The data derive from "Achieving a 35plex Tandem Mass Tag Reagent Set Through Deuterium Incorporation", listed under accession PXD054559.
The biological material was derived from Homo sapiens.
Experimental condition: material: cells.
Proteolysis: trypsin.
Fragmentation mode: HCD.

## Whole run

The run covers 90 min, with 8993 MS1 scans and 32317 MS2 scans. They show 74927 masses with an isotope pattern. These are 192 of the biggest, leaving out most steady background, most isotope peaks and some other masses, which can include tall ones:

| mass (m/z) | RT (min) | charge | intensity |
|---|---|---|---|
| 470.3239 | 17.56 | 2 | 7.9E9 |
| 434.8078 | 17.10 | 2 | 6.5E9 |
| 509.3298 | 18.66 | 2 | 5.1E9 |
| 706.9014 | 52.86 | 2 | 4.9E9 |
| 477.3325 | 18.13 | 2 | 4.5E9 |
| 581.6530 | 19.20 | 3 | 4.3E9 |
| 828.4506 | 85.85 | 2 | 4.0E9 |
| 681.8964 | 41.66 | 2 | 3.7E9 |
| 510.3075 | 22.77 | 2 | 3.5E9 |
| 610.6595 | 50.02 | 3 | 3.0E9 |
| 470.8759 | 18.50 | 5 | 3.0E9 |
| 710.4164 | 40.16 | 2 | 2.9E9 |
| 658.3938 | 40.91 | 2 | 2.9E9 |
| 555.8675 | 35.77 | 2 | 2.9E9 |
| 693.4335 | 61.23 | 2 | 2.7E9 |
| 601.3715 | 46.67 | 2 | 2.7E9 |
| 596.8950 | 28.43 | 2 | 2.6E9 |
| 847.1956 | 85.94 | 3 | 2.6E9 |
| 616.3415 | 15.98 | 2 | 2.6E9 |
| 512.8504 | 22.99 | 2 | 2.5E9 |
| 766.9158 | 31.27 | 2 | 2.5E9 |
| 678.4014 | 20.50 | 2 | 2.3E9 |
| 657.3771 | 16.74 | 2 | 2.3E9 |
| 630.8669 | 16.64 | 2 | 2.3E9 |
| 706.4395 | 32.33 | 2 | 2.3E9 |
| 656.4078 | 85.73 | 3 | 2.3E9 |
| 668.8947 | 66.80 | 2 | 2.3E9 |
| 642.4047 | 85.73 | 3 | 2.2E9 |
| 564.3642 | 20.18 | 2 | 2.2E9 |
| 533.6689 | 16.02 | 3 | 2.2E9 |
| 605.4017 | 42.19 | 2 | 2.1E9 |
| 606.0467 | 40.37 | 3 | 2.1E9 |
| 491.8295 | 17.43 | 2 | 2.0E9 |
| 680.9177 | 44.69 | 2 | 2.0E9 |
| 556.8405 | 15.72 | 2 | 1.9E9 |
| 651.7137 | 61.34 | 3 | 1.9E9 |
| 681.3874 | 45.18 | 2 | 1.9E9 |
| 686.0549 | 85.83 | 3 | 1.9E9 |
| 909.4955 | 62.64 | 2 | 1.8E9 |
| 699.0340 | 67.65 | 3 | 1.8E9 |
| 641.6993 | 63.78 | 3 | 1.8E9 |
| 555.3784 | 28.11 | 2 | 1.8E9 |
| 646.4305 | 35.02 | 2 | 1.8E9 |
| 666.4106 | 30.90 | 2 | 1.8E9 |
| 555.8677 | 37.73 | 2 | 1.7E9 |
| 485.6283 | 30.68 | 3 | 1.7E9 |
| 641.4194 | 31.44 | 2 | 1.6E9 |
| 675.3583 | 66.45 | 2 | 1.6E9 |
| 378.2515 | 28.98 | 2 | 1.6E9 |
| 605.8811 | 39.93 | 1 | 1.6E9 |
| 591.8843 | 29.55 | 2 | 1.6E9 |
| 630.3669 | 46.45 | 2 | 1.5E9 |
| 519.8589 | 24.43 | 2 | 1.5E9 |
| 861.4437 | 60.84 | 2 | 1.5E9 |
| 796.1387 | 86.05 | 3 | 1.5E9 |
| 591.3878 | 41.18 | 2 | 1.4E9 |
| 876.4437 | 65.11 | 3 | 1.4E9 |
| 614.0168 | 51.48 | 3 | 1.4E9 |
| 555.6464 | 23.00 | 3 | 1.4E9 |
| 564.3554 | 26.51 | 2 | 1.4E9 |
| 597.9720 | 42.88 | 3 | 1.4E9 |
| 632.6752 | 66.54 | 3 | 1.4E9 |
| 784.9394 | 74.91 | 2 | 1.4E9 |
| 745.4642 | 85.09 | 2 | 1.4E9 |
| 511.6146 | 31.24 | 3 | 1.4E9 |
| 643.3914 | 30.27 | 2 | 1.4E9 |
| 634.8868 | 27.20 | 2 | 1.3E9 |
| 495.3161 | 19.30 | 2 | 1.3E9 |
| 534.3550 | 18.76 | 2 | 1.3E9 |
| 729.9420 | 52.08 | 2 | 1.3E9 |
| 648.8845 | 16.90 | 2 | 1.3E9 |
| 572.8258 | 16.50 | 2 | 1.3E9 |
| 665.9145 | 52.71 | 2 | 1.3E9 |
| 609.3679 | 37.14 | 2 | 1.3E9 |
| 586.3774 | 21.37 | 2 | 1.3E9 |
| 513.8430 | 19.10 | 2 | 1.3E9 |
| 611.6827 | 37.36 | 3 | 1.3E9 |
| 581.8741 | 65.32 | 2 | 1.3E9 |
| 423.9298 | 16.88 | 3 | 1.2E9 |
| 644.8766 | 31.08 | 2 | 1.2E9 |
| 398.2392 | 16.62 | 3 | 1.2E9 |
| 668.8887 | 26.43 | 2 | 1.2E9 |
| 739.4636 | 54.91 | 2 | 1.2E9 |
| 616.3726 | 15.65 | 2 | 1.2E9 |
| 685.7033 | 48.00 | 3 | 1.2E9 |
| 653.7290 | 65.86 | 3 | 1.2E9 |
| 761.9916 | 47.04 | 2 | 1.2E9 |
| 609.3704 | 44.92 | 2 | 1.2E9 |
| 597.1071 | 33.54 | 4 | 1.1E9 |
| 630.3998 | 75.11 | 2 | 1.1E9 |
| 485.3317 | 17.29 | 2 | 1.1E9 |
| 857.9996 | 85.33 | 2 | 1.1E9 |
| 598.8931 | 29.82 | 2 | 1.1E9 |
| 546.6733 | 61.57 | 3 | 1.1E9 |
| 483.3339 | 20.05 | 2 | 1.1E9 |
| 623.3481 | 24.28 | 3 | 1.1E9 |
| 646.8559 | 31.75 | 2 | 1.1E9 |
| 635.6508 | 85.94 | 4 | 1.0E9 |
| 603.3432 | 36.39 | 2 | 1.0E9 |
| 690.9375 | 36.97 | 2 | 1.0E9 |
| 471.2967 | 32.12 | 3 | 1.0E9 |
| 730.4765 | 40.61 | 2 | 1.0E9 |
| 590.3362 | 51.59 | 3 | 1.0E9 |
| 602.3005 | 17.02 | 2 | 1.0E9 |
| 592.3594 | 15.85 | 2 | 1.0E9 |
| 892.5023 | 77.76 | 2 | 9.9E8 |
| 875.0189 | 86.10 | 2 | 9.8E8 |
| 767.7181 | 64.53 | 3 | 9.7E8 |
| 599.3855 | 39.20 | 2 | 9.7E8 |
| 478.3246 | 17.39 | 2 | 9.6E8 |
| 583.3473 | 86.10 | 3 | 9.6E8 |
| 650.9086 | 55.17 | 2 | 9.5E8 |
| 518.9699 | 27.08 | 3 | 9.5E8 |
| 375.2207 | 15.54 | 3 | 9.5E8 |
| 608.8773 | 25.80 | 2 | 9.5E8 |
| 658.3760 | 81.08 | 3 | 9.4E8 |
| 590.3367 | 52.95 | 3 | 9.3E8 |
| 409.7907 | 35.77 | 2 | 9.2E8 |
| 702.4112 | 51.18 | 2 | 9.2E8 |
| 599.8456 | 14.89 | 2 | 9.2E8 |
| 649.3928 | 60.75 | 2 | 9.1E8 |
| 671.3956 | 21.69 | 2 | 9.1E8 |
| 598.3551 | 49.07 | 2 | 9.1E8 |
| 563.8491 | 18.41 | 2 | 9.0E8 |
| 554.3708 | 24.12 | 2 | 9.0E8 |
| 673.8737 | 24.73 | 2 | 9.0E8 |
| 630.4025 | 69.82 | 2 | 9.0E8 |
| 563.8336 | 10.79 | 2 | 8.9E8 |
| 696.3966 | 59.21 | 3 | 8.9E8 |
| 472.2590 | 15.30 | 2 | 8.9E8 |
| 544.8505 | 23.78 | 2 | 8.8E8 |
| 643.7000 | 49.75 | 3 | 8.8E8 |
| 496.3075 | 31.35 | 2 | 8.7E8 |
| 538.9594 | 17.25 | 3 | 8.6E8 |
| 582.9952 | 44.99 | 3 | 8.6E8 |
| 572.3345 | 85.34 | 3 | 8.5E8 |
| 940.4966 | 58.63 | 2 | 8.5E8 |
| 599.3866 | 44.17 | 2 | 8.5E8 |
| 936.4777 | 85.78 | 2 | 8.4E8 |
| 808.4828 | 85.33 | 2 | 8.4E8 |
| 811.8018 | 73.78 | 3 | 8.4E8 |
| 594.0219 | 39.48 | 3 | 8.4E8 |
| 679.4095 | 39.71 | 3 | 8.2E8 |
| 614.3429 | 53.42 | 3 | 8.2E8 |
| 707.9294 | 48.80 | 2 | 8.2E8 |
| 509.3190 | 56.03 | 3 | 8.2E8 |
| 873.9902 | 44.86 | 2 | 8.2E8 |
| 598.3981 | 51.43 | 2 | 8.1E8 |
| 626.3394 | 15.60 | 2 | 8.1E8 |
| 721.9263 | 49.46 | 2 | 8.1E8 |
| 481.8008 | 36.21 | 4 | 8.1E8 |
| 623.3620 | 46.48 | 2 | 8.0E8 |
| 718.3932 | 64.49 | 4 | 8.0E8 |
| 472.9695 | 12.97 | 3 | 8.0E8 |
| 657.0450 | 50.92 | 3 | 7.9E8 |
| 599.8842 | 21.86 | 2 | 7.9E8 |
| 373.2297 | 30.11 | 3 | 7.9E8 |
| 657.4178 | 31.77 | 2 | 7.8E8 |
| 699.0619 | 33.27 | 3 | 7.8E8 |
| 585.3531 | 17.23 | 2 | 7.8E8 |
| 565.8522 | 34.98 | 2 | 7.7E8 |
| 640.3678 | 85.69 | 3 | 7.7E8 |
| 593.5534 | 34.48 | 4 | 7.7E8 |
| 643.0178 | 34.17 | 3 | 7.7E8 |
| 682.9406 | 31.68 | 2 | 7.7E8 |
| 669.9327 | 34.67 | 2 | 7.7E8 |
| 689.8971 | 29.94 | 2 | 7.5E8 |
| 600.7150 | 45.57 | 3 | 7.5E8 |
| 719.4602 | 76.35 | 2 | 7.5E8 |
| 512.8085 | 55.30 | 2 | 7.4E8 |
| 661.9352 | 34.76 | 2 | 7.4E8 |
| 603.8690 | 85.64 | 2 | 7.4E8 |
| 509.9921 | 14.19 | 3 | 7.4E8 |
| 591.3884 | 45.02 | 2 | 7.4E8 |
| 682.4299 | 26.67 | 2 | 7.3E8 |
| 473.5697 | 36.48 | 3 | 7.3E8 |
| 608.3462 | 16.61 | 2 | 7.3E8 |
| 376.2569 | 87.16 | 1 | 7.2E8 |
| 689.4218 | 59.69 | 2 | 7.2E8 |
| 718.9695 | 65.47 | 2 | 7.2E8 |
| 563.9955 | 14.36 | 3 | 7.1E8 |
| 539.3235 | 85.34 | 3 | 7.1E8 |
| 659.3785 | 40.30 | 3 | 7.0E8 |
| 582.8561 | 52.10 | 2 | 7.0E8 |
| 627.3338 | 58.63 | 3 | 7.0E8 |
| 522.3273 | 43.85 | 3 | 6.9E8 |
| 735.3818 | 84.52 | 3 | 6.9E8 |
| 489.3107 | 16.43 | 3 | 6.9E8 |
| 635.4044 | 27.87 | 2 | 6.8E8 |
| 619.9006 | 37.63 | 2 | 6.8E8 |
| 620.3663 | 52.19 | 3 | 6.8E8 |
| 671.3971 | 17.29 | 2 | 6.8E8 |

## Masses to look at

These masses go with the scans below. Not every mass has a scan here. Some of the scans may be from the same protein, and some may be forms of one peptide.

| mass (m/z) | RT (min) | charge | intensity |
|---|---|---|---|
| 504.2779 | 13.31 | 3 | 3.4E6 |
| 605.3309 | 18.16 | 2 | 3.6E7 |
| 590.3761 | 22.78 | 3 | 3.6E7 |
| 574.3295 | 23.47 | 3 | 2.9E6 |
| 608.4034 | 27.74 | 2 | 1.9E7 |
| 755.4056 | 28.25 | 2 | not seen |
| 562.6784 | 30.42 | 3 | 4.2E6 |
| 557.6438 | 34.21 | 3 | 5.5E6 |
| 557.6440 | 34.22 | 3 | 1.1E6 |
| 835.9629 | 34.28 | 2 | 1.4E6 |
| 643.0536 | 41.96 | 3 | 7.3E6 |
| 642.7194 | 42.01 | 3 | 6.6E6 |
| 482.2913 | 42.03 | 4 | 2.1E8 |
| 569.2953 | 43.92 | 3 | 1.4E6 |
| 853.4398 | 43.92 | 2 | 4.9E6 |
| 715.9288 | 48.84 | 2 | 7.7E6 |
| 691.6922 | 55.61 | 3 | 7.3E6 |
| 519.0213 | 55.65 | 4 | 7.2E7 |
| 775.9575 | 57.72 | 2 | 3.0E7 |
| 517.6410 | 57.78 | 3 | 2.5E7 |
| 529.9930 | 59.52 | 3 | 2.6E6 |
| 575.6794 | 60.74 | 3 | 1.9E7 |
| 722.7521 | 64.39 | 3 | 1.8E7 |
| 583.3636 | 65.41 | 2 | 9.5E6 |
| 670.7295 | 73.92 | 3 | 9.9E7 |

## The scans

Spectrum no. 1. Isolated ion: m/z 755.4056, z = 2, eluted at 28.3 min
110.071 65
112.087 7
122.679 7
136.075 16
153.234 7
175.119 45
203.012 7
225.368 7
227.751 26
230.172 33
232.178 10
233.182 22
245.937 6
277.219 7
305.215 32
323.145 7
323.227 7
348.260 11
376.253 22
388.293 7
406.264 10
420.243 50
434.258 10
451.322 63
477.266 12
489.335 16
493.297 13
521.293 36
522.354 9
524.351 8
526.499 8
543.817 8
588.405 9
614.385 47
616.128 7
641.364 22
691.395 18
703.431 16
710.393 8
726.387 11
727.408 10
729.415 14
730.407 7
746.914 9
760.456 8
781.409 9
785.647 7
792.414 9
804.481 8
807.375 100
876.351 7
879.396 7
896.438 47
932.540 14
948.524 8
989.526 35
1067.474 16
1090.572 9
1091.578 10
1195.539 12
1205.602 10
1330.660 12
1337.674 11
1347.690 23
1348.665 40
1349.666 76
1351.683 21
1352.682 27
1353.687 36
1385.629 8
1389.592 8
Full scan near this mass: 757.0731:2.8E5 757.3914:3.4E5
Rank 1: (tmtpro)-DTPYDYK(tmtpro) (very likely)
Source protein: Serine/threonine-protein kinase 10 (STK10, O94804)
Assigned peaks: 451.322 y1, 614.385 y2, 729.415 y3, 989.526 y5, 1090.572 y6, 420.243 b1, 521.293 b2, 781.409 b4, 896.438 b5, 493.297 a2, 136.075 immonium Y, 305.215 whole tag, 1091.578 y6 isotope

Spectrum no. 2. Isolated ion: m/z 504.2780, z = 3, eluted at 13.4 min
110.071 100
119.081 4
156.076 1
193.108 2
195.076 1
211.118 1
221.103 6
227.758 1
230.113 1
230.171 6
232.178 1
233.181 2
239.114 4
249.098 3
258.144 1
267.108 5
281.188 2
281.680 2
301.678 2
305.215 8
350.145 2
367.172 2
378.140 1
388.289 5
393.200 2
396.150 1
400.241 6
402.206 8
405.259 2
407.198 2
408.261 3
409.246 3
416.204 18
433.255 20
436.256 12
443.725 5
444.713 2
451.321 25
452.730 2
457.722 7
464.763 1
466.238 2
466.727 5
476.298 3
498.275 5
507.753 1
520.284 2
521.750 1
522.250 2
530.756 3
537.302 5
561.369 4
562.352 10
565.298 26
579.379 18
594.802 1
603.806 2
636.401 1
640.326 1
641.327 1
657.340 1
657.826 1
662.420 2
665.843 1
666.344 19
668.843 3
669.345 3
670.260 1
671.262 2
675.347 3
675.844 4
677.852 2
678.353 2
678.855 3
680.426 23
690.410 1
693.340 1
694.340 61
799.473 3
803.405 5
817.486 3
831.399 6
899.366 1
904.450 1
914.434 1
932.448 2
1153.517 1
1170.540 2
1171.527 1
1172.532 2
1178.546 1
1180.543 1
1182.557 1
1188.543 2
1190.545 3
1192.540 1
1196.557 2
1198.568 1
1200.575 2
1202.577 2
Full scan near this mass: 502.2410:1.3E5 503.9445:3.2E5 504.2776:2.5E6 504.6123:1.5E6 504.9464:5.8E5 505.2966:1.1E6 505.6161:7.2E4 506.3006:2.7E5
Rank 1: (tmtpro)-MEEHTQK(tmtpro) (near certain)
Source protein: Serine/threonine-protein kinase 10 (STK10, O94804)
Assigned peaks: 451.321 y1, 579.379 y2, 680.426 y3, 817.486 y4, 409.246 y4++, 436.256 b1, 565.298 b2, 694.340 b3, 831.399 b4, 416.204 b4++, 932.448 b5, 466.727 b5++, 530.756 b6++, 561.369 y2-H2O, 562.352 y2-NH3, 281.680 y2-NH3++, 662.420 y3-H2O, 799.473 y4-H2O, 400.241 y4-H2O++, 464.763 y5-H2O++, 407.198 b4-H2O++, 914.434 b5-H2O, 457.722 b5-H2O++, 521.750 b6-H2O++, 408.261 a1, 537.302 a2, 666.344 a3, 803.405 a4, 904.450 a5, 498.275 parent-H2O+++, 211.118 HT-CO internal, 221.103 HT-H2O internal, 230.113 TQ internal, 239.114 HT internal, 249.098 EH-H2O internal, 267.108 EH internal, 367.172 HTQ internal, 378.140 EEH-H2O internal, 396.150 EEH internal, 110.071 immonium H, 305.215 whole tag, 522.250 b6-H2O++ isotope

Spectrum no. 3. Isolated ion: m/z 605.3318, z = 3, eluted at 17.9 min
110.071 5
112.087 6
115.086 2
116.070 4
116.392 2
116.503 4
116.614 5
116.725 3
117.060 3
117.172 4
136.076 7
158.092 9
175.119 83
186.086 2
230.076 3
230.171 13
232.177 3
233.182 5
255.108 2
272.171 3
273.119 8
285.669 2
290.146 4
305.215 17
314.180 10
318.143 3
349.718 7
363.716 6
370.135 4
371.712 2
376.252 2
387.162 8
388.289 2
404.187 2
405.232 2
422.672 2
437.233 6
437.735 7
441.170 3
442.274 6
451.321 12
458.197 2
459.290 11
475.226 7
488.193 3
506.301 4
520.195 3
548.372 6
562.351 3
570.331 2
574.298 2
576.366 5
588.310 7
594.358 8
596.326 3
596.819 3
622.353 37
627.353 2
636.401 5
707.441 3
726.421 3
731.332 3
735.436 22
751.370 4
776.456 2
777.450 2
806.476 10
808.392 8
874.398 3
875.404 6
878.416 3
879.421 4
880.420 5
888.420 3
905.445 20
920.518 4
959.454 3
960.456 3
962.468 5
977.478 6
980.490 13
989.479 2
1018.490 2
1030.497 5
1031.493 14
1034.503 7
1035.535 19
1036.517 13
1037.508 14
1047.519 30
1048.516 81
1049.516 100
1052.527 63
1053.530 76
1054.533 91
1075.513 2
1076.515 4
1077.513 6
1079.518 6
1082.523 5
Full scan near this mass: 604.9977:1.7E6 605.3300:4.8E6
Rank 1: unknown

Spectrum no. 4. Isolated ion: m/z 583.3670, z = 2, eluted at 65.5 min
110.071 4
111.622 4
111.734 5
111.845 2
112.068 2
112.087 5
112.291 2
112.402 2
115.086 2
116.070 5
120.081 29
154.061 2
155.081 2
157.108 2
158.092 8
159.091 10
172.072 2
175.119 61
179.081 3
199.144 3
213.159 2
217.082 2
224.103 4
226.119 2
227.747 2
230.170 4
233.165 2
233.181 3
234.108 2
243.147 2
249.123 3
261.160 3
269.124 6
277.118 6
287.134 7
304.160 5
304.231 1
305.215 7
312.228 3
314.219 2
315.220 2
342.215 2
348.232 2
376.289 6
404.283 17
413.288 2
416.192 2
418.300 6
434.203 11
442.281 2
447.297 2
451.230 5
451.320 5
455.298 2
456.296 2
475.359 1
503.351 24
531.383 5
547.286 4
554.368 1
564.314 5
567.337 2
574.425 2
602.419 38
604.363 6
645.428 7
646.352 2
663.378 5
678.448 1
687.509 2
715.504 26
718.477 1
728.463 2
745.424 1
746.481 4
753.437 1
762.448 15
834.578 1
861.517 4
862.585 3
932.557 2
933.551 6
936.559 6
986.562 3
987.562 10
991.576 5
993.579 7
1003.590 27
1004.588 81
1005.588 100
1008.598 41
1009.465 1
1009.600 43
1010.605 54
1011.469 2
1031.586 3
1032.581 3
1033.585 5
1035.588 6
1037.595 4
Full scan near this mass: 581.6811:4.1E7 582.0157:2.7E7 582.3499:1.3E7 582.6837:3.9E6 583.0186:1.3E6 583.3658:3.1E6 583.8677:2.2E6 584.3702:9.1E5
Rank 1: (tmtpro)-VVVLFER (near certain)
Source protein: Pre-mRNA-processing factor 39 (PRPF39, Q86UA1)
Assigned peaks: 175.119 y1, 304.160 y2, 451.230 y3, 564.314 y4, 663.378 y5, 762.448 y6, 404.283 b1, 503.351 b2, 602.419 b3, 715.504 b4, 157.108 y1-H2O, 158.092 y1-NH3, 287.134 y2-NH3, 434.203 y3-NH3, 547.286 y4-NH3, 646.352 y5-NH3, 745.424 y6-NH3, 376.289 a1, 475.359 a2, 574.425 a3, 687.509 a4, 312.228 VVL internal, 112.087 immonium R-NH3, 120.081 immonium F, 305.215 whole tag

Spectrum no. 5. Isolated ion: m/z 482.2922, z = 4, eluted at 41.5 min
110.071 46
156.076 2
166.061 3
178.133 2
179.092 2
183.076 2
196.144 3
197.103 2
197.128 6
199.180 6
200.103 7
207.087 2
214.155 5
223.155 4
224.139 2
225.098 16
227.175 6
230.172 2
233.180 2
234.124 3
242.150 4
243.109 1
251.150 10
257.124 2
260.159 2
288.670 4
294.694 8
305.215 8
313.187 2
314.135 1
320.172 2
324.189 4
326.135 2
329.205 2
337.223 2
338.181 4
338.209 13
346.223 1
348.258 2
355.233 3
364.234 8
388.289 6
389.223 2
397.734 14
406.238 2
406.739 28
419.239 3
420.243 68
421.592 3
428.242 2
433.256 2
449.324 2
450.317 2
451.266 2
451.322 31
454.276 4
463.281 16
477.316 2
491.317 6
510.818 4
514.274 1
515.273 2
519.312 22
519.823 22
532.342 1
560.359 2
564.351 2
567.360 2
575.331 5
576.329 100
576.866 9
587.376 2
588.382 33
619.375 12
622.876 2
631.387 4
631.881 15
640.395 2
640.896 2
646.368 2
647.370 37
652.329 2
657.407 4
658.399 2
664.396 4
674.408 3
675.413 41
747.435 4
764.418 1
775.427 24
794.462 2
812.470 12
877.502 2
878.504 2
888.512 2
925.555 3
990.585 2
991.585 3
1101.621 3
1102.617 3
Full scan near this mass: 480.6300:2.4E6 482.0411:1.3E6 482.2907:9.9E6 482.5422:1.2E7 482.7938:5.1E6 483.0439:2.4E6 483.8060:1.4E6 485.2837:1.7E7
Rank 1: (tmtpro)-DVGAQILLHSHK(tmtpro) (near certain)
Source protein: Cytosolic non-specific dipeptidase (CNDP2, Q96KP4)
Assigned peaks: 451.322 y1, 588.382 y2, 294.694 y2++, 675.413 y3, 338.209 y3++, 812.470 y4, 406.739 y4++, 925.555 y5, 463.281 y5++, 519.823 y6++, 640.395 y8++, 420.243 b1, 519.312 b2, 576.329 b3, 647.370 b4, 775.427 b5, 888.512 b6, 657.407 y3-H2O, 329.205 y3-H2O++, 794.462 y4-H2O, 397.734 y4-H2O++, 454.276 y5-H2O++, 510.818 y6-H2O++, 567.360 y7-H2O++, 631.387 y8-H2O++, 631.881 y8-NH3++, 491.317 a2, 619.375 a4, 747.435 a5, 197.103 HS-CO internal, 199.180 IL-CO internal, 200.103 AQ internal, 207.087 HS-H2O internal, 214.155 QI-CO internal, 223.155 LH-CO internal, 225.098 HS internal, 227.175 IL internal, 242.150 QI internal, 251.150 LH internal, 257.124 GAQ internal, 313.187 AQI internal, 320.172 LHS-H2O internal, 338.181 LHS internal, 355.233 QIL internal, 364.234 LLH internal, 451.266 LLHS internal, 477.316 ILLH internal, 110.071 immonium H, 305.215 whole tag, 640.896 y8++ isotope

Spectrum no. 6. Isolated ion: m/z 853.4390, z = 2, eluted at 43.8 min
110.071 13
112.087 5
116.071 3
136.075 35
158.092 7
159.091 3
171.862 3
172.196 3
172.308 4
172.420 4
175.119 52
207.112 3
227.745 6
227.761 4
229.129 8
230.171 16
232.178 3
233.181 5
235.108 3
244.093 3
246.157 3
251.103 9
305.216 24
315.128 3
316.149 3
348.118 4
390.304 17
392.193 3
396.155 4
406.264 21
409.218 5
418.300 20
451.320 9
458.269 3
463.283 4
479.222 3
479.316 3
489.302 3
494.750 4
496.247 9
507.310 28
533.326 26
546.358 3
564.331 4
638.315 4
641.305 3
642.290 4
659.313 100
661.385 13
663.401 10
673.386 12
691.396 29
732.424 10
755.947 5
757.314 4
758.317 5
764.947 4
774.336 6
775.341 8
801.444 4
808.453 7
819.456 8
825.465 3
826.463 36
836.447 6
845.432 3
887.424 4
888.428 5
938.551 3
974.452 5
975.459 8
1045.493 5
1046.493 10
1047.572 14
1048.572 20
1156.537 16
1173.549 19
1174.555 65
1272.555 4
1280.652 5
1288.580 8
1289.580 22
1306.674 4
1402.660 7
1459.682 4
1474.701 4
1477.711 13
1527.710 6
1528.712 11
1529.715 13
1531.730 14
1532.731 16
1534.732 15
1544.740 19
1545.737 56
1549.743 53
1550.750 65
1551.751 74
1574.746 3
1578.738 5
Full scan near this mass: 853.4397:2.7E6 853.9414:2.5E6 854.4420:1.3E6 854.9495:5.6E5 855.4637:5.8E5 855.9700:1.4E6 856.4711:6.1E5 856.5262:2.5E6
Rank 1: (tmtpro)-IDQASLDYSYAR (near certain)
Source protein: RAB6-interacting golgin (GORAB, Q5T7V8)
Assigned peaks: 175.119 y1, 246.157 y2, 409.218 y3, 496.247 y4, 659.313 y5, 774.336 y6, 887.424 y7, 974.452 y8, 1045.493 y9, 1173.549 y10, 1288.580 y11, 418.300 b1, 533.326 b2, 661.385 b3, 732.424 b4, 819.456 b5, 1047.572 b7, 1531.730 b11, 158.092 y1-NH3, 229.129 y2-NH3, 392.193 y3-NH3, 479.222 y4-NH3, 641.305 y5-H2O, 642.290 y5-NH3, 757.314 y6-NH3, 1156.537 y10-NH3, 801.444 b5-H2O, 1280.652 b9-NH3, 390.304 a1, 315.128 DQA internal, 316.149 SLD internal, 112.087 immonium R-NH3, 136.075 immonium Y, 305.216 whole tag, 1532.731 b11 isotope

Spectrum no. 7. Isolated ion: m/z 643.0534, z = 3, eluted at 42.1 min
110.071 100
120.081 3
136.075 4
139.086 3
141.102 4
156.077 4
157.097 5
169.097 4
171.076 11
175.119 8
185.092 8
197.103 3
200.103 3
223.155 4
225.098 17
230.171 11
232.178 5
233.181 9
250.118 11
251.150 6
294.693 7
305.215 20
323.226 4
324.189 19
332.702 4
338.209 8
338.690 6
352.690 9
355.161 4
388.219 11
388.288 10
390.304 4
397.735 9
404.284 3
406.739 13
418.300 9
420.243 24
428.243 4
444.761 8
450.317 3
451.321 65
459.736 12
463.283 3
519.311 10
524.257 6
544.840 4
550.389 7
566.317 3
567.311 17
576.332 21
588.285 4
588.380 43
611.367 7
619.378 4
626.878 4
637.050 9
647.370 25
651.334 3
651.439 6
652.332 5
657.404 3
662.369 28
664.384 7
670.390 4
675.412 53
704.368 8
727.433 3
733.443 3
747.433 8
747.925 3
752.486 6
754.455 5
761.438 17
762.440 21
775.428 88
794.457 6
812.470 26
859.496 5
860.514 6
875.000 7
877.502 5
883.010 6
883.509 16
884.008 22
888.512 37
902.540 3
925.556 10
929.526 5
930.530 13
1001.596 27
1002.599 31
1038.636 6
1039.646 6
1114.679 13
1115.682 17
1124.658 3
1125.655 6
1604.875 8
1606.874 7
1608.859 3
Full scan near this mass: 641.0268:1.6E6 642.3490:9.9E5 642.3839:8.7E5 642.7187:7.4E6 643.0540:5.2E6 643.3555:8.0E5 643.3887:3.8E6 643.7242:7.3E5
Rank 1: (tmtpro)-DVGAQILLHSHK(tmtpro) as its M+1 isotope (near certain)
Source protein: Cytosolic non-specific dipeptidase (CNDP2, Q96KP4)
Assigned peaks: 451.321 y1, 588.380 y2, 294.693 y2++, 675.412 y3, 338.209 y3++, 812.470 y4, 406.739 y4++, 925.556 y5, 463.283 y5++, 1038.636 y6, 420.243 b1, 519.311 b2, 576.332 b3, 647.370 b4, 775.428 b5, 888.512 b6, 1001.596 b7, 1114.679 b8, 657.404 y3-H2O, 794.457 y4-H2O, 397.735 y4-H2O++, 619.378 a4, 747.433 a5, 860.514 a6, 637.050 parent-NH3+++, 157.097 VG internal, 197.103 HS-CO internal, 200.103 AQ internal, 223.155 LH-CO internal, 225.098 HS internal, 251.150 LH internal, 110.071 immonium H, 305.215 whole tag, 1002.599 b7 isotope, 1039.646 y6 isotope, 1115.682 b8 isotope

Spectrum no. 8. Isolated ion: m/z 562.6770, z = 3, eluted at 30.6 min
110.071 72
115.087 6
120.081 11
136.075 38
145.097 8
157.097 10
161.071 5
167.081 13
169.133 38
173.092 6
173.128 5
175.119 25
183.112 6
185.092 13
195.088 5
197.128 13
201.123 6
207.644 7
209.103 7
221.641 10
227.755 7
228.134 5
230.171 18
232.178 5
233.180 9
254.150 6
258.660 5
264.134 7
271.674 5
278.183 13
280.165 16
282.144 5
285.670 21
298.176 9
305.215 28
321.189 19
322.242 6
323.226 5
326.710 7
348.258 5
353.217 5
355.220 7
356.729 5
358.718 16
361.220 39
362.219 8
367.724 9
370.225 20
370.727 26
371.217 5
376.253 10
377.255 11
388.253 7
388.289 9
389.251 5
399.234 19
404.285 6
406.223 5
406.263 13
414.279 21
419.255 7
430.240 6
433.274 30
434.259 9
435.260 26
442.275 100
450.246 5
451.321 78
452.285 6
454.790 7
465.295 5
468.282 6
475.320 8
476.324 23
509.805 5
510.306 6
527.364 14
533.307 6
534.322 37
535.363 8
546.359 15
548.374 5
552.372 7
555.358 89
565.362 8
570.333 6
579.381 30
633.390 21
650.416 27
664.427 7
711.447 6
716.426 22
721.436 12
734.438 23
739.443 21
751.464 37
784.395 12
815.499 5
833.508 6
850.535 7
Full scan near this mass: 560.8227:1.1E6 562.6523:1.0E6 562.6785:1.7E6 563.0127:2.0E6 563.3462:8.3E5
Rank 1: (tmtpro)-HLPSPQLGTK(tmtpro) (very likely)
Source protein: Pleckstrin homology domain-containing family A member 4 (PLEKHA4, Q9H4M7)
Assigned peaks: 451.321 y1, 552.372 y2, 850.535 y5, 442.275 b1, 221.641 b1++, 555.358 b2, 278.183 b2++, 326.710 b3++, 739.443 b4, 370.225 b4++, 833.508 y5-NH3, 465.295 y6-H2O++, 721.436 b4-H2O, 361.220 b4-H2O++, 414.279 a1, 527.364 a2, 711.447 a4, 264.134 PSP-H2O internal, 280.165 LPS-H2O internal, 282.144 PSP internal, 298.176 LPS internal, 110.071 immonium H, 305.215 whole tag

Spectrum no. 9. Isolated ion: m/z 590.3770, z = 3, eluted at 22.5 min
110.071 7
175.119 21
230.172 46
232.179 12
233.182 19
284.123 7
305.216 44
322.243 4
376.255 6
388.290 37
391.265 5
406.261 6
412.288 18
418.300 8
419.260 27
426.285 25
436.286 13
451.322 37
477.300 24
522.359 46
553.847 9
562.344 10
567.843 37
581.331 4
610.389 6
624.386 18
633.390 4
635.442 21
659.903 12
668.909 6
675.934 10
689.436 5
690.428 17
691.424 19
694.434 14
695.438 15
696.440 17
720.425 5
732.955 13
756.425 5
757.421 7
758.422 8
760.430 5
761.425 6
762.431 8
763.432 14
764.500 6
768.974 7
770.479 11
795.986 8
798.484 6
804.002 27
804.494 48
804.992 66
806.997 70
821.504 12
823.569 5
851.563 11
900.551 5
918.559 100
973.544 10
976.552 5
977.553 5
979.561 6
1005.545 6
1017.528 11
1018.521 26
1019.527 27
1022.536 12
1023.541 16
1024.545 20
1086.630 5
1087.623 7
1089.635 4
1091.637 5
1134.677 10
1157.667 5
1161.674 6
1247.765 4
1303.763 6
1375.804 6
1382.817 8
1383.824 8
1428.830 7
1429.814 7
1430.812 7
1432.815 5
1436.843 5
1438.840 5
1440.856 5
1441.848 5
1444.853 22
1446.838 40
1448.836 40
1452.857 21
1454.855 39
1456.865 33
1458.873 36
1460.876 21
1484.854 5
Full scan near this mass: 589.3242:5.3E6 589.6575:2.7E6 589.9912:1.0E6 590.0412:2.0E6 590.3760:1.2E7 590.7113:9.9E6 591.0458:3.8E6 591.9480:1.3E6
Rank 1: (tmtpro)-NK(tmtpro)PGEIAK(tmtpro) (near certain)
Source protein: Serine/threonine-protein kinase VRK1 (VRK1, Q99986)
Assigned peaks: 451.322 y1, 522.359 y2, 635.442 y3, 821.504 y5, 918.559 y6, 675.934 y7++, 419.260 b1, 851.563 b2, 426.285 b2++, 1134.677 b5, 567.843 b5++, 1247.765 b6, 624.386 b6++, 659.903 b7++, 900.551 y6-H2O, 391.265 a1, 823.569 a2, 284.123 PGE internal, 305.216 whole tag

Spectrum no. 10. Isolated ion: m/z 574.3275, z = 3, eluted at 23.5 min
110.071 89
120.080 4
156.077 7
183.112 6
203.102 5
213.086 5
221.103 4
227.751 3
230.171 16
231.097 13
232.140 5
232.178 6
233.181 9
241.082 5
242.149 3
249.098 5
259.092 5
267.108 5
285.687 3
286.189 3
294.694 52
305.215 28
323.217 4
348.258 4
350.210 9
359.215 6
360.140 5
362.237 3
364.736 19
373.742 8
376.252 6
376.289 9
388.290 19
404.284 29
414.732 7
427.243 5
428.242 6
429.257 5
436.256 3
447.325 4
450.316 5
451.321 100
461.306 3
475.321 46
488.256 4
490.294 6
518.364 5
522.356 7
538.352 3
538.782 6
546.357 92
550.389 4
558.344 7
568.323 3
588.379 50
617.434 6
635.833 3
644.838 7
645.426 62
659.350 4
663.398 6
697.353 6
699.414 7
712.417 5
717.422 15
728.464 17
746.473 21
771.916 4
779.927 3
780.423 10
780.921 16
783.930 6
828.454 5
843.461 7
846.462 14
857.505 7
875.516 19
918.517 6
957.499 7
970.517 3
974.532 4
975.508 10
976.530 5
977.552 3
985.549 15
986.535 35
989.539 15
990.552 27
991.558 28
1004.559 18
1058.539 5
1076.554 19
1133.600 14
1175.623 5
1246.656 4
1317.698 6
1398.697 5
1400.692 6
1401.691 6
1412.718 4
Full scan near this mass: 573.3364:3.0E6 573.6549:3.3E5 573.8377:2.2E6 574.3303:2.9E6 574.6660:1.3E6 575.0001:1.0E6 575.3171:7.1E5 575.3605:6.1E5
Rank 1: (tmtpro)-VAAVTEEEHK(tmtpro) (near certain)
Source protein: Cytosolic non-specific dipeptidase (CNDP2, Q96KP4)
Assigned peaks: 451.321 y1, 588.379 y2, 294.694 y2++, 717.422 y3, 359.215 y3++, 846.462 y4, 975.508 y5, 488.256 y5++, 1076.554 y6, 538.782 y6++, 1175.623 y7, 1246.656 y8, 1317.698 y9, 659.350 y9++, 404.284 b1, 475.321 b2, 546.357 b3, 645.426 b4, 746.473 b5, 875.516 b6, 1004.559 b7, 1133.600 b8, 635.833 b9++, 699.414 y3-H2O, 350.210 y3-H2O++, 828.454 y4-H2O, 414.732 y4-H2O++, 957.499 y5-H2O, 1058.539 y6-H2O, 728.464 b5-H2O, 857.505 b6-H2O, 376.289 a1, 447.325 a2, 518.364 a3, 617.434 a4, 568.323 parent-H2O+++, 203.102 TE-CO internal, 213.086 TE-H2O internal, 231.097 TE internal, 241.082 EE-H2O internal, 242.149 AAV internal, 249.098 EH-H2O internal, 259.092 EE internal, 267.108 EH internal, 360.140 TEE internal, 110.071 immonium H, 305.215 whole tag

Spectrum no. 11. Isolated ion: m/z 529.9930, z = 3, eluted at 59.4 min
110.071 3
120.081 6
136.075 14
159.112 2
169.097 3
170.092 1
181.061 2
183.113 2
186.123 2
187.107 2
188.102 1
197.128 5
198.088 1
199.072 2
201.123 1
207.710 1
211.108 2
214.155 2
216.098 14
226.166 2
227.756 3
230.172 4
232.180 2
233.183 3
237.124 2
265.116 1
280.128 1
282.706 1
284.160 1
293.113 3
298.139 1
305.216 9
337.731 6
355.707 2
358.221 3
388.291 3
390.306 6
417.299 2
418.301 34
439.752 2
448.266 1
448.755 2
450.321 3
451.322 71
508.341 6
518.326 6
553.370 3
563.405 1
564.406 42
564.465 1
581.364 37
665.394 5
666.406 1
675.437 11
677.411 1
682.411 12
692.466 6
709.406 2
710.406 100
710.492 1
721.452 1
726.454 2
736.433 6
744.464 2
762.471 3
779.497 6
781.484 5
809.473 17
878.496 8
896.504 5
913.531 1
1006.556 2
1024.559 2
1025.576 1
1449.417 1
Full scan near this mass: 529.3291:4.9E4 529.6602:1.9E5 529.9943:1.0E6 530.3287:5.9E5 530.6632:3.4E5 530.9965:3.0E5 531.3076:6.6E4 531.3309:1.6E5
Rank 1: (tmtpro)-LYEVSQLK(tmtpro) (near certain)
Source protein: Cytosolic non-specific dipeptidase (CNDP2, Q96KP4)
Assigned peaks: 451.322 y1, 226.166 y1++, 564.406 y2, 282.706 y2++, 692.466 y3, 779.497 y4, 418.301 b1, 581.364 b2, 710.406 b3, 809.473 b4, 896.504 b5, 1024.559 b6, 675.437 y3-NH3, 762.471 y4-NH3, 878.496 b5-H2O, 1006.556 b6-H2O, 390.306 a1, 553.370 a2, 682.411 a3, 781.484 a4, 159.112 VS-CO internal, 169.097 VS-H2O internal, 187.107 VS internal, 188.102 SQ-CO internal, 198.088 SQ-H2O internal, 216.098 SQ internal, 293.113 YE internal, 136.075 immonium Y, 305.216 whole tag

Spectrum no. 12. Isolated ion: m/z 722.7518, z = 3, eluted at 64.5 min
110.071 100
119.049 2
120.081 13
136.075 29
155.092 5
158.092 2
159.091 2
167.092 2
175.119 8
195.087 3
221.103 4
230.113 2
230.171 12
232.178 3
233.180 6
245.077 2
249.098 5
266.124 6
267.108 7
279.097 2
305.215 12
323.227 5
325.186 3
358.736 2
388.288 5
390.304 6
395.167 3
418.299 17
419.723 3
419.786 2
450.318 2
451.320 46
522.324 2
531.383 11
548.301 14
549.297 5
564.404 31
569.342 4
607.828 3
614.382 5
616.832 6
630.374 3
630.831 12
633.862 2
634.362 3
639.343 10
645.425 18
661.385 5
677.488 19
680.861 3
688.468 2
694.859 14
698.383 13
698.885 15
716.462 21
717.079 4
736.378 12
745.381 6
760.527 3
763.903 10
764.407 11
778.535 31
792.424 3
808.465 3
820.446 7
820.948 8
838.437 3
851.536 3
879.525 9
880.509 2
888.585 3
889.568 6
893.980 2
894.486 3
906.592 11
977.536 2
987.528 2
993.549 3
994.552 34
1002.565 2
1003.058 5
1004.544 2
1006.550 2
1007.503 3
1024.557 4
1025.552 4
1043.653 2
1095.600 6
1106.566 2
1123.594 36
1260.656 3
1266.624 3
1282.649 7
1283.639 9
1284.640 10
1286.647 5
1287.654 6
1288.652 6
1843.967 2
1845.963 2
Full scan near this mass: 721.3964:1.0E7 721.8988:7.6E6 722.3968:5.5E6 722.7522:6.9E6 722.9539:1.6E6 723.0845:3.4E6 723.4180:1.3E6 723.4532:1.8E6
Rank 1: (tmtpro)-LLNAYDEHQTLLK(tmtpro) (near certain)
Source protein: Pre-mRNA-processing factor 39 (PRPF39, Q86UA1)
Assigned peaks: 451.320 y1, 564.404 y2, 677.488 y3, 778.535 y4, 906.592 y5, 1043.653 y6, 522.324 y6++, 418.299 b1, 531.383 b2, 645.425 b3, 716.462 b4, 879.525 b5, 994.552 b6, 1123.594 b7, 1260.656 b8, 630.831 b8++, 694.859 b9++, 745.381 b10++, 760.527 y4-H2O, 888.585 y5-H2O, 889.568 y5-NH3, 1106.566 b7-NH3, 736.378 b10-H2O++, 390.304 a1, 688.468 a4, 851.536 a5, 1095.600 a7, 717.079 parent-NH3+++, 230.113 QT internal, 245.077 DE internal, 249.098 EH-H2O internal, 266.124 HQ internal, 267.108 EH internal, 279.097 YD internal, 395.167 EHQ internal, 110.071 immonium H, 136.075 immonium Y, 305.215 whole tag

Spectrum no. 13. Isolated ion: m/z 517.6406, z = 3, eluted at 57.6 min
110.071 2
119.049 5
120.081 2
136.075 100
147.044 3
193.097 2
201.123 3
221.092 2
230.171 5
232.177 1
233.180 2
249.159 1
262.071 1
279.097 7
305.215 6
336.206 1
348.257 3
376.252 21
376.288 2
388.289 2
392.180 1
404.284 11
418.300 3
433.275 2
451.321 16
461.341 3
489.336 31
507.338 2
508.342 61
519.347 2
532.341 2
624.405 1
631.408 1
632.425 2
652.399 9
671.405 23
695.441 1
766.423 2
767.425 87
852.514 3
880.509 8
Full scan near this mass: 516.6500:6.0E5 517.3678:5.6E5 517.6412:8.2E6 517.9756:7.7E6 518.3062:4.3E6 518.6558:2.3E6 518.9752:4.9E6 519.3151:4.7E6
Rank 1: (tmtpro)-AIYDIYGK(tmtpro) (near certain)
Source protein: DnaJ homolog subfamily C member 11 (DNAJC11, Q9NVH1)
Assigned peaks: 451.321 y1, 508.342 y2, 671.405 y3, 336.206 y3++, 376.252 b1, 489.336 b2, 652.399 b3, 767.425 b4, 880.509 b5, 348.257 a1, 461.341 a2, 624.405 a3, 852.514 a5, 193.097 YG-CO internal, 221.092 YG internal, 279.097 YD internal, 392.180 IYD internal, 136.075 immonium Y, 305.215 whole tag

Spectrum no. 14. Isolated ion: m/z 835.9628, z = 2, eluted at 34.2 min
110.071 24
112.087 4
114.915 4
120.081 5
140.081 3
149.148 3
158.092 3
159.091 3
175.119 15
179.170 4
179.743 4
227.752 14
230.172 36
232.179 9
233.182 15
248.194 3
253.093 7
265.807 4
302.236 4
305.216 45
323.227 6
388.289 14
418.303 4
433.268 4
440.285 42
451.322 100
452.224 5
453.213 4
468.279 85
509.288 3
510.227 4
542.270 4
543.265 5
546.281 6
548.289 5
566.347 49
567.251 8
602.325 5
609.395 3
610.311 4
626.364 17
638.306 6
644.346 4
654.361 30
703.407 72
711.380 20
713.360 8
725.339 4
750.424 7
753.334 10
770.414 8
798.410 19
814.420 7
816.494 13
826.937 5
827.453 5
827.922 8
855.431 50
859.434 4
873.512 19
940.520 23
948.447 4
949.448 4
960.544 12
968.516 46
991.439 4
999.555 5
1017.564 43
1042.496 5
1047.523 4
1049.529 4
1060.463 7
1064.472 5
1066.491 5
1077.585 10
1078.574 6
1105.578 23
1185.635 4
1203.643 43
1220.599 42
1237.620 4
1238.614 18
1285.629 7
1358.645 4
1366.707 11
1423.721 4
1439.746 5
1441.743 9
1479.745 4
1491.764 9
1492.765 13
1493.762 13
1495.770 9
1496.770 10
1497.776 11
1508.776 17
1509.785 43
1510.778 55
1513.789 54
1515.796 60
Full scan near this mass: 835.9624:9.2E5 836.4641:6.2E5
Rank 1: (tmtpro)-YWGSGLHDK(tmtpro) (near certain)
Source protein: Serine/threonine-protein kinase VRK1 (VRK1, Q99986)
Assigned peaks: 451.322 y1, 566.347 y2, 703.407 y3, 816.494 y4, 873.512 y5, 960.544 y6, 1017.564 y7, 509.288 y7++, 1203.643 y8, 602.325 y8++, 468.279 b1, 654.361 b2, 711.380 b3, 798.410 b4, 855.431 b5, 968.516 b6, 1105.578 b7, 1220.599 b8, 999.555 y7-H2O, 1185.635 y8-H2O, 440.285 a1, 626.364 a2, 770.414 a4, 940.520 a6, 1077.585 a7, 827.453 parent-NH3++, 253.093 HD internal, 110.071 immonium H, 159.091 immonium W, 305.216 whole tag

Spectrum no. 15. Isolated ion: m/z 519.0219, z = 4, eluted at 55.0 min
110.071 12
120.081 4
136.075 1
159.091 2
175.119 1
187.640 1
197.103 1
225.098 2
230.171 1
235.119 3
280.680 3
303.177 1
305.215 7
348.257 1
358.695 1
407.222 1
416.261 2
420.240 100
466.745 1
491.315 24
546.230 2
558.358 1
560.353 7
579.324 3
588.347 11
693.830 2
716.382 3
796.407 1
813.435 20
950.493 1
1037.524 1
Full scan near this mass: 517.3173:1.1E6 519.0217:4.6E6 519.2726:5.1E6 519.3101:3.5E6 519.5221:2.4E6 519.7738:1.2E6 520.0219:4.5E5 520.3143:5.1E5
Rank 1: (tmtpro)-PWVSDFSHPHYLAGR (near certain)
Source protein: Cytosolic non-specific dipeptidase (CNDP2, Q96KP4)
Assigned peaks: 175.119 y1, 303.177 y3, 416.261 y4, 579.324 y5, 716.382 y6, 358.695 y6++, 813.435 y7, 407.222 y7++, 950.493 y8, 1037.524 y9, 693.830 y12++, 588.347 b2, 796.407 y7-NH3, 560.353 a2, 110.071 immonium H, 120.081 immonium F, 136.075 immonium Y, 159.091 immonium W, 305.215 whole tag

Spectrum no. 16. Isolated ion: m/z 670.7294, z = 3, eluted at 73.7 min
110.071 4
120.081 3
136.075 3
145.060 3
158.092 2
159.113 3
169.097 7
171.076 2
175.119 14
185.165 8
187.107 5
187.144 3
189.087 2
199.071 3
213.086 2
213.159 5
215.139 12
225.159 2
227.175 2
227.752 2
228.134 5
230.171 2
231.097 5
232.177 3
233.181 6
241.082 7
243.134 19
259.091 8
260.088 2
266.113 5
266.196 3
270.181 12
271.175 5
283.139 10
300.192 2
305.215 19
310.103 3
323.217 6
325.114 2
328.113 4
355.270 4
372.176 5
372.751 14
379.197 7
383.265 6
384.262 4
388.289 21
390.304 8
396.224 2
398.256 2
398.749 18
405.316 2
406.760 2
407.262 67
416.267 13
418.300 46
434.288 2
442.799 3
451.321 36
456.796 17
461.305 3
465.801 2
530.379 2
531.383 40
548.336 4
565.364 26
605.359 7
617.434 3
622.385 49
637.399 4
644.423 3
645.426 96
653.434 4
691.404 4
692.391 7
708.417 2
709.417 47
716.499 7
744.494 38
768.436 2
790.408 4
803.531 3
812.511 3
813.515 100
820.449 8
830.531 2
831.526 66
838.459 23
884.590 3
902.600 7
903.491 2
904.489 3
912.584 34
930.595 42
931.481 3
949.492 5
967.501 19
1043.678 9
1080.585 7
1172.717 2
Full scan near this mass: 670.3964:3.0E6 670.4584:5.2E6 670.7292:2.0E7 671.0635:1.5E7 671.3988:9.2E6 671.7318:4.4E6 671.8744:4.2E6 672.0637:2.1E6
Rank 1: (tmtpro)-ILNVSVIEESGNK(tmtpro) (near certain)
Source protein: Protein ITPRID2 (ITPRID2, P28290)
Assigned peaks: 451.321 y1, 565.364 y2, 622.385 y3, 709.417 y4, 838.459 y5, 967.501 y6, 1080.585 y7, 418.300 b1, 531.383 b2, 645.426 b3, 744.494 b4, 831.526 b5, 930.595 b6, 1043.678 b7, 1172.717 b8, 548.336 y2-NH3, 605.359 y3-NH3, 691.404 y4-H2O, 692.391 y4-NH3, 820.449 y5-H2O, 949.492 y6-H2O, 813.515 b5-H2O, 912.584 b6-H2O, 390.304 a1, 617.434 a3, 716.499 a4, 803.531 a5, 902.600 a6, 145.060 SG internal, 159.113 VS-CO internal, 169.097 VS-H2O internal, 185.165 VI-CO internal, 187.107 VS internal, 213.159 VI internal, 215.139 IE-CO internal, 228.134 LN internal, 231.097 EE-CO internal, 241.082 EE-H2O internal, 243.134 IE internal, 259.091 EE internal, 300.192 SVI internal, 372.176 IEE internal, 305.215 whole tag

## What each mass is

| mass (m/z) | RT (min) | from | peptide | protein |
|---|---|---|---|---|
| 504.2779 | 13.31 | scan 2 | (tmtpro)-MEEHTQK(tmtpro) | STK10 |
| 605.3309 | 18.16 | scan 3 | unknown | - |
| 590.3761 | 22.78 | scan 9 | (tmtpro)-NK(tmtpro)PGEIAK(tmtpro) | VRK1 |
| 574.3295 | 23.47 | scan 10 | (tmtpro)-VAAVTEEEHK(tmtpro) | CNDP2 |
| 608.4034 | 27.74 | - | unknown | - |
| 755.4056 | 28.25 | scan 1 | (tmtpro)-DTPYDYK(tmtpro) | STK10 |
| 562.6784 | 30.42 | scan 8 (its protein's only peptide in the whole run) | (tmtpro)-HLPSPQLGTK(tmtpro) | PLEKHA4 (rests on one peptide) |
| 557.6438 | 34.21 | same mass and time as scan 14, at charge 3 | (tmtpro)-YWGSGLHDK(tmtpro) | VRK1 |
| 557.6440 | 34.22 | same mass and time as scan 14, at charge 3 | (tmtpro)-YWGSGLHDK(tmtpro) | VRK1 |
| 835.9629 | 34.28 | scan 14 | (tmtpro)-YWGSGLHDK(tmtpro) | VRK1 |
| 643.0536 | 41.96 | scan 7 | (tmtpro)-DVGAQILLHSHK(tmtpro) as its M+1 isotope | CNDP2 |
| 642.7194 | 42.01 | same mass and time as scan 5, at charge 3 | (tmtpro)-DVGAQILLHSHK(tmtpro) | CNDP2 |
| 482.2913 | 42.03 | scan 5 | (tmtpro)-DVGAQILLHSHK(tmtpro) | CNDP2 |
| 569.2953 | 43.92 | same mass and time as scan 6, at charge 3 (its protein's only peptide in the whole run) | (tmtpro)-IDQASLDYSYAR | GORAB (rests on one peptide) |
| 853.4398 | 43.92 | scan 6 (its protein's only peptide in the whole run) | (tmtpro)-IDQASLDYSYAR | GORAB (rests on one peptide) |
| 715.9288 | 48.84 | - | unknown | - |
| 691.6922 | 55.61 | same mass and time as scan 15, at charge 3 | (tmtpro)-PWVSDFSHPHYLAGR | CNDP2 |
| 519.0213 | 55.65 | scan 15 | (tmtpro)-PWVSDFSHPHYLAGR | CNDP2 |
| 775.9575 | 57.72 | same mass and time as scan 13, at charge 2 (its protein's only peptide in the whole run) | (tmtpro)-AIYDIYGK(tmtpro) | DNAJC11 (rests on one peptide) |
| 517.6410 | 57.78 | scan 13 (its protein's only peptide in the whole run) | (tmtpro)-AIYDIYGK(tmtpro) | DNAJC11 (rests on one peptide) |
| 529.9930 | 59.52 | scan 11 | (tmtpro)-LYEVSQLK(tmtpro) | CNDP2 |
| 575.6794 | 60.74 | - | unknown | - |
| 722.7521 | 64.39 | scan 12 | (tmtpro)-LLNAYDEHQTLLK(tmtpro) | PRPF39 |
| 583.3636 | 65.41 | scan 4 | (tmtpro)-VVVLFER | PRPF39 |
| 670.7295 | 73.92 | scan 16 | (tmtpro)-ILNVSVIEESGNK(tmtpro) | ITPRID2 |

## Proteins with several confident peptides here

- Scans 1 and 2: 2 peptides of Serine/threonine-protein kinase 10 (STK10, O94804). These scans cover residues 211-217 and 684-690 of its 968 residues.
- Scans 4 and 12: 2 peptides of Pre-mRNA-processing factor 39 (PRPF39, Q86UA1). These scans cover residues 372-378 and 587-599 of its 669 residues.
- Scans 5, 7, 10, 11 and 15: 4 peptides of Cytosolic non-specific dipeptidase (CNDP2, Q96KP4). These scans cover residues 266-275, 290-301, 384-398 and 467-474 of its 475 residues.
- Scans 9 and 14: 2 peptides of Serine/threonine-protein kinase VRK1 (VRK1, Q99986). These scans cover residues 113-121 and 294-301 of its 396 residues.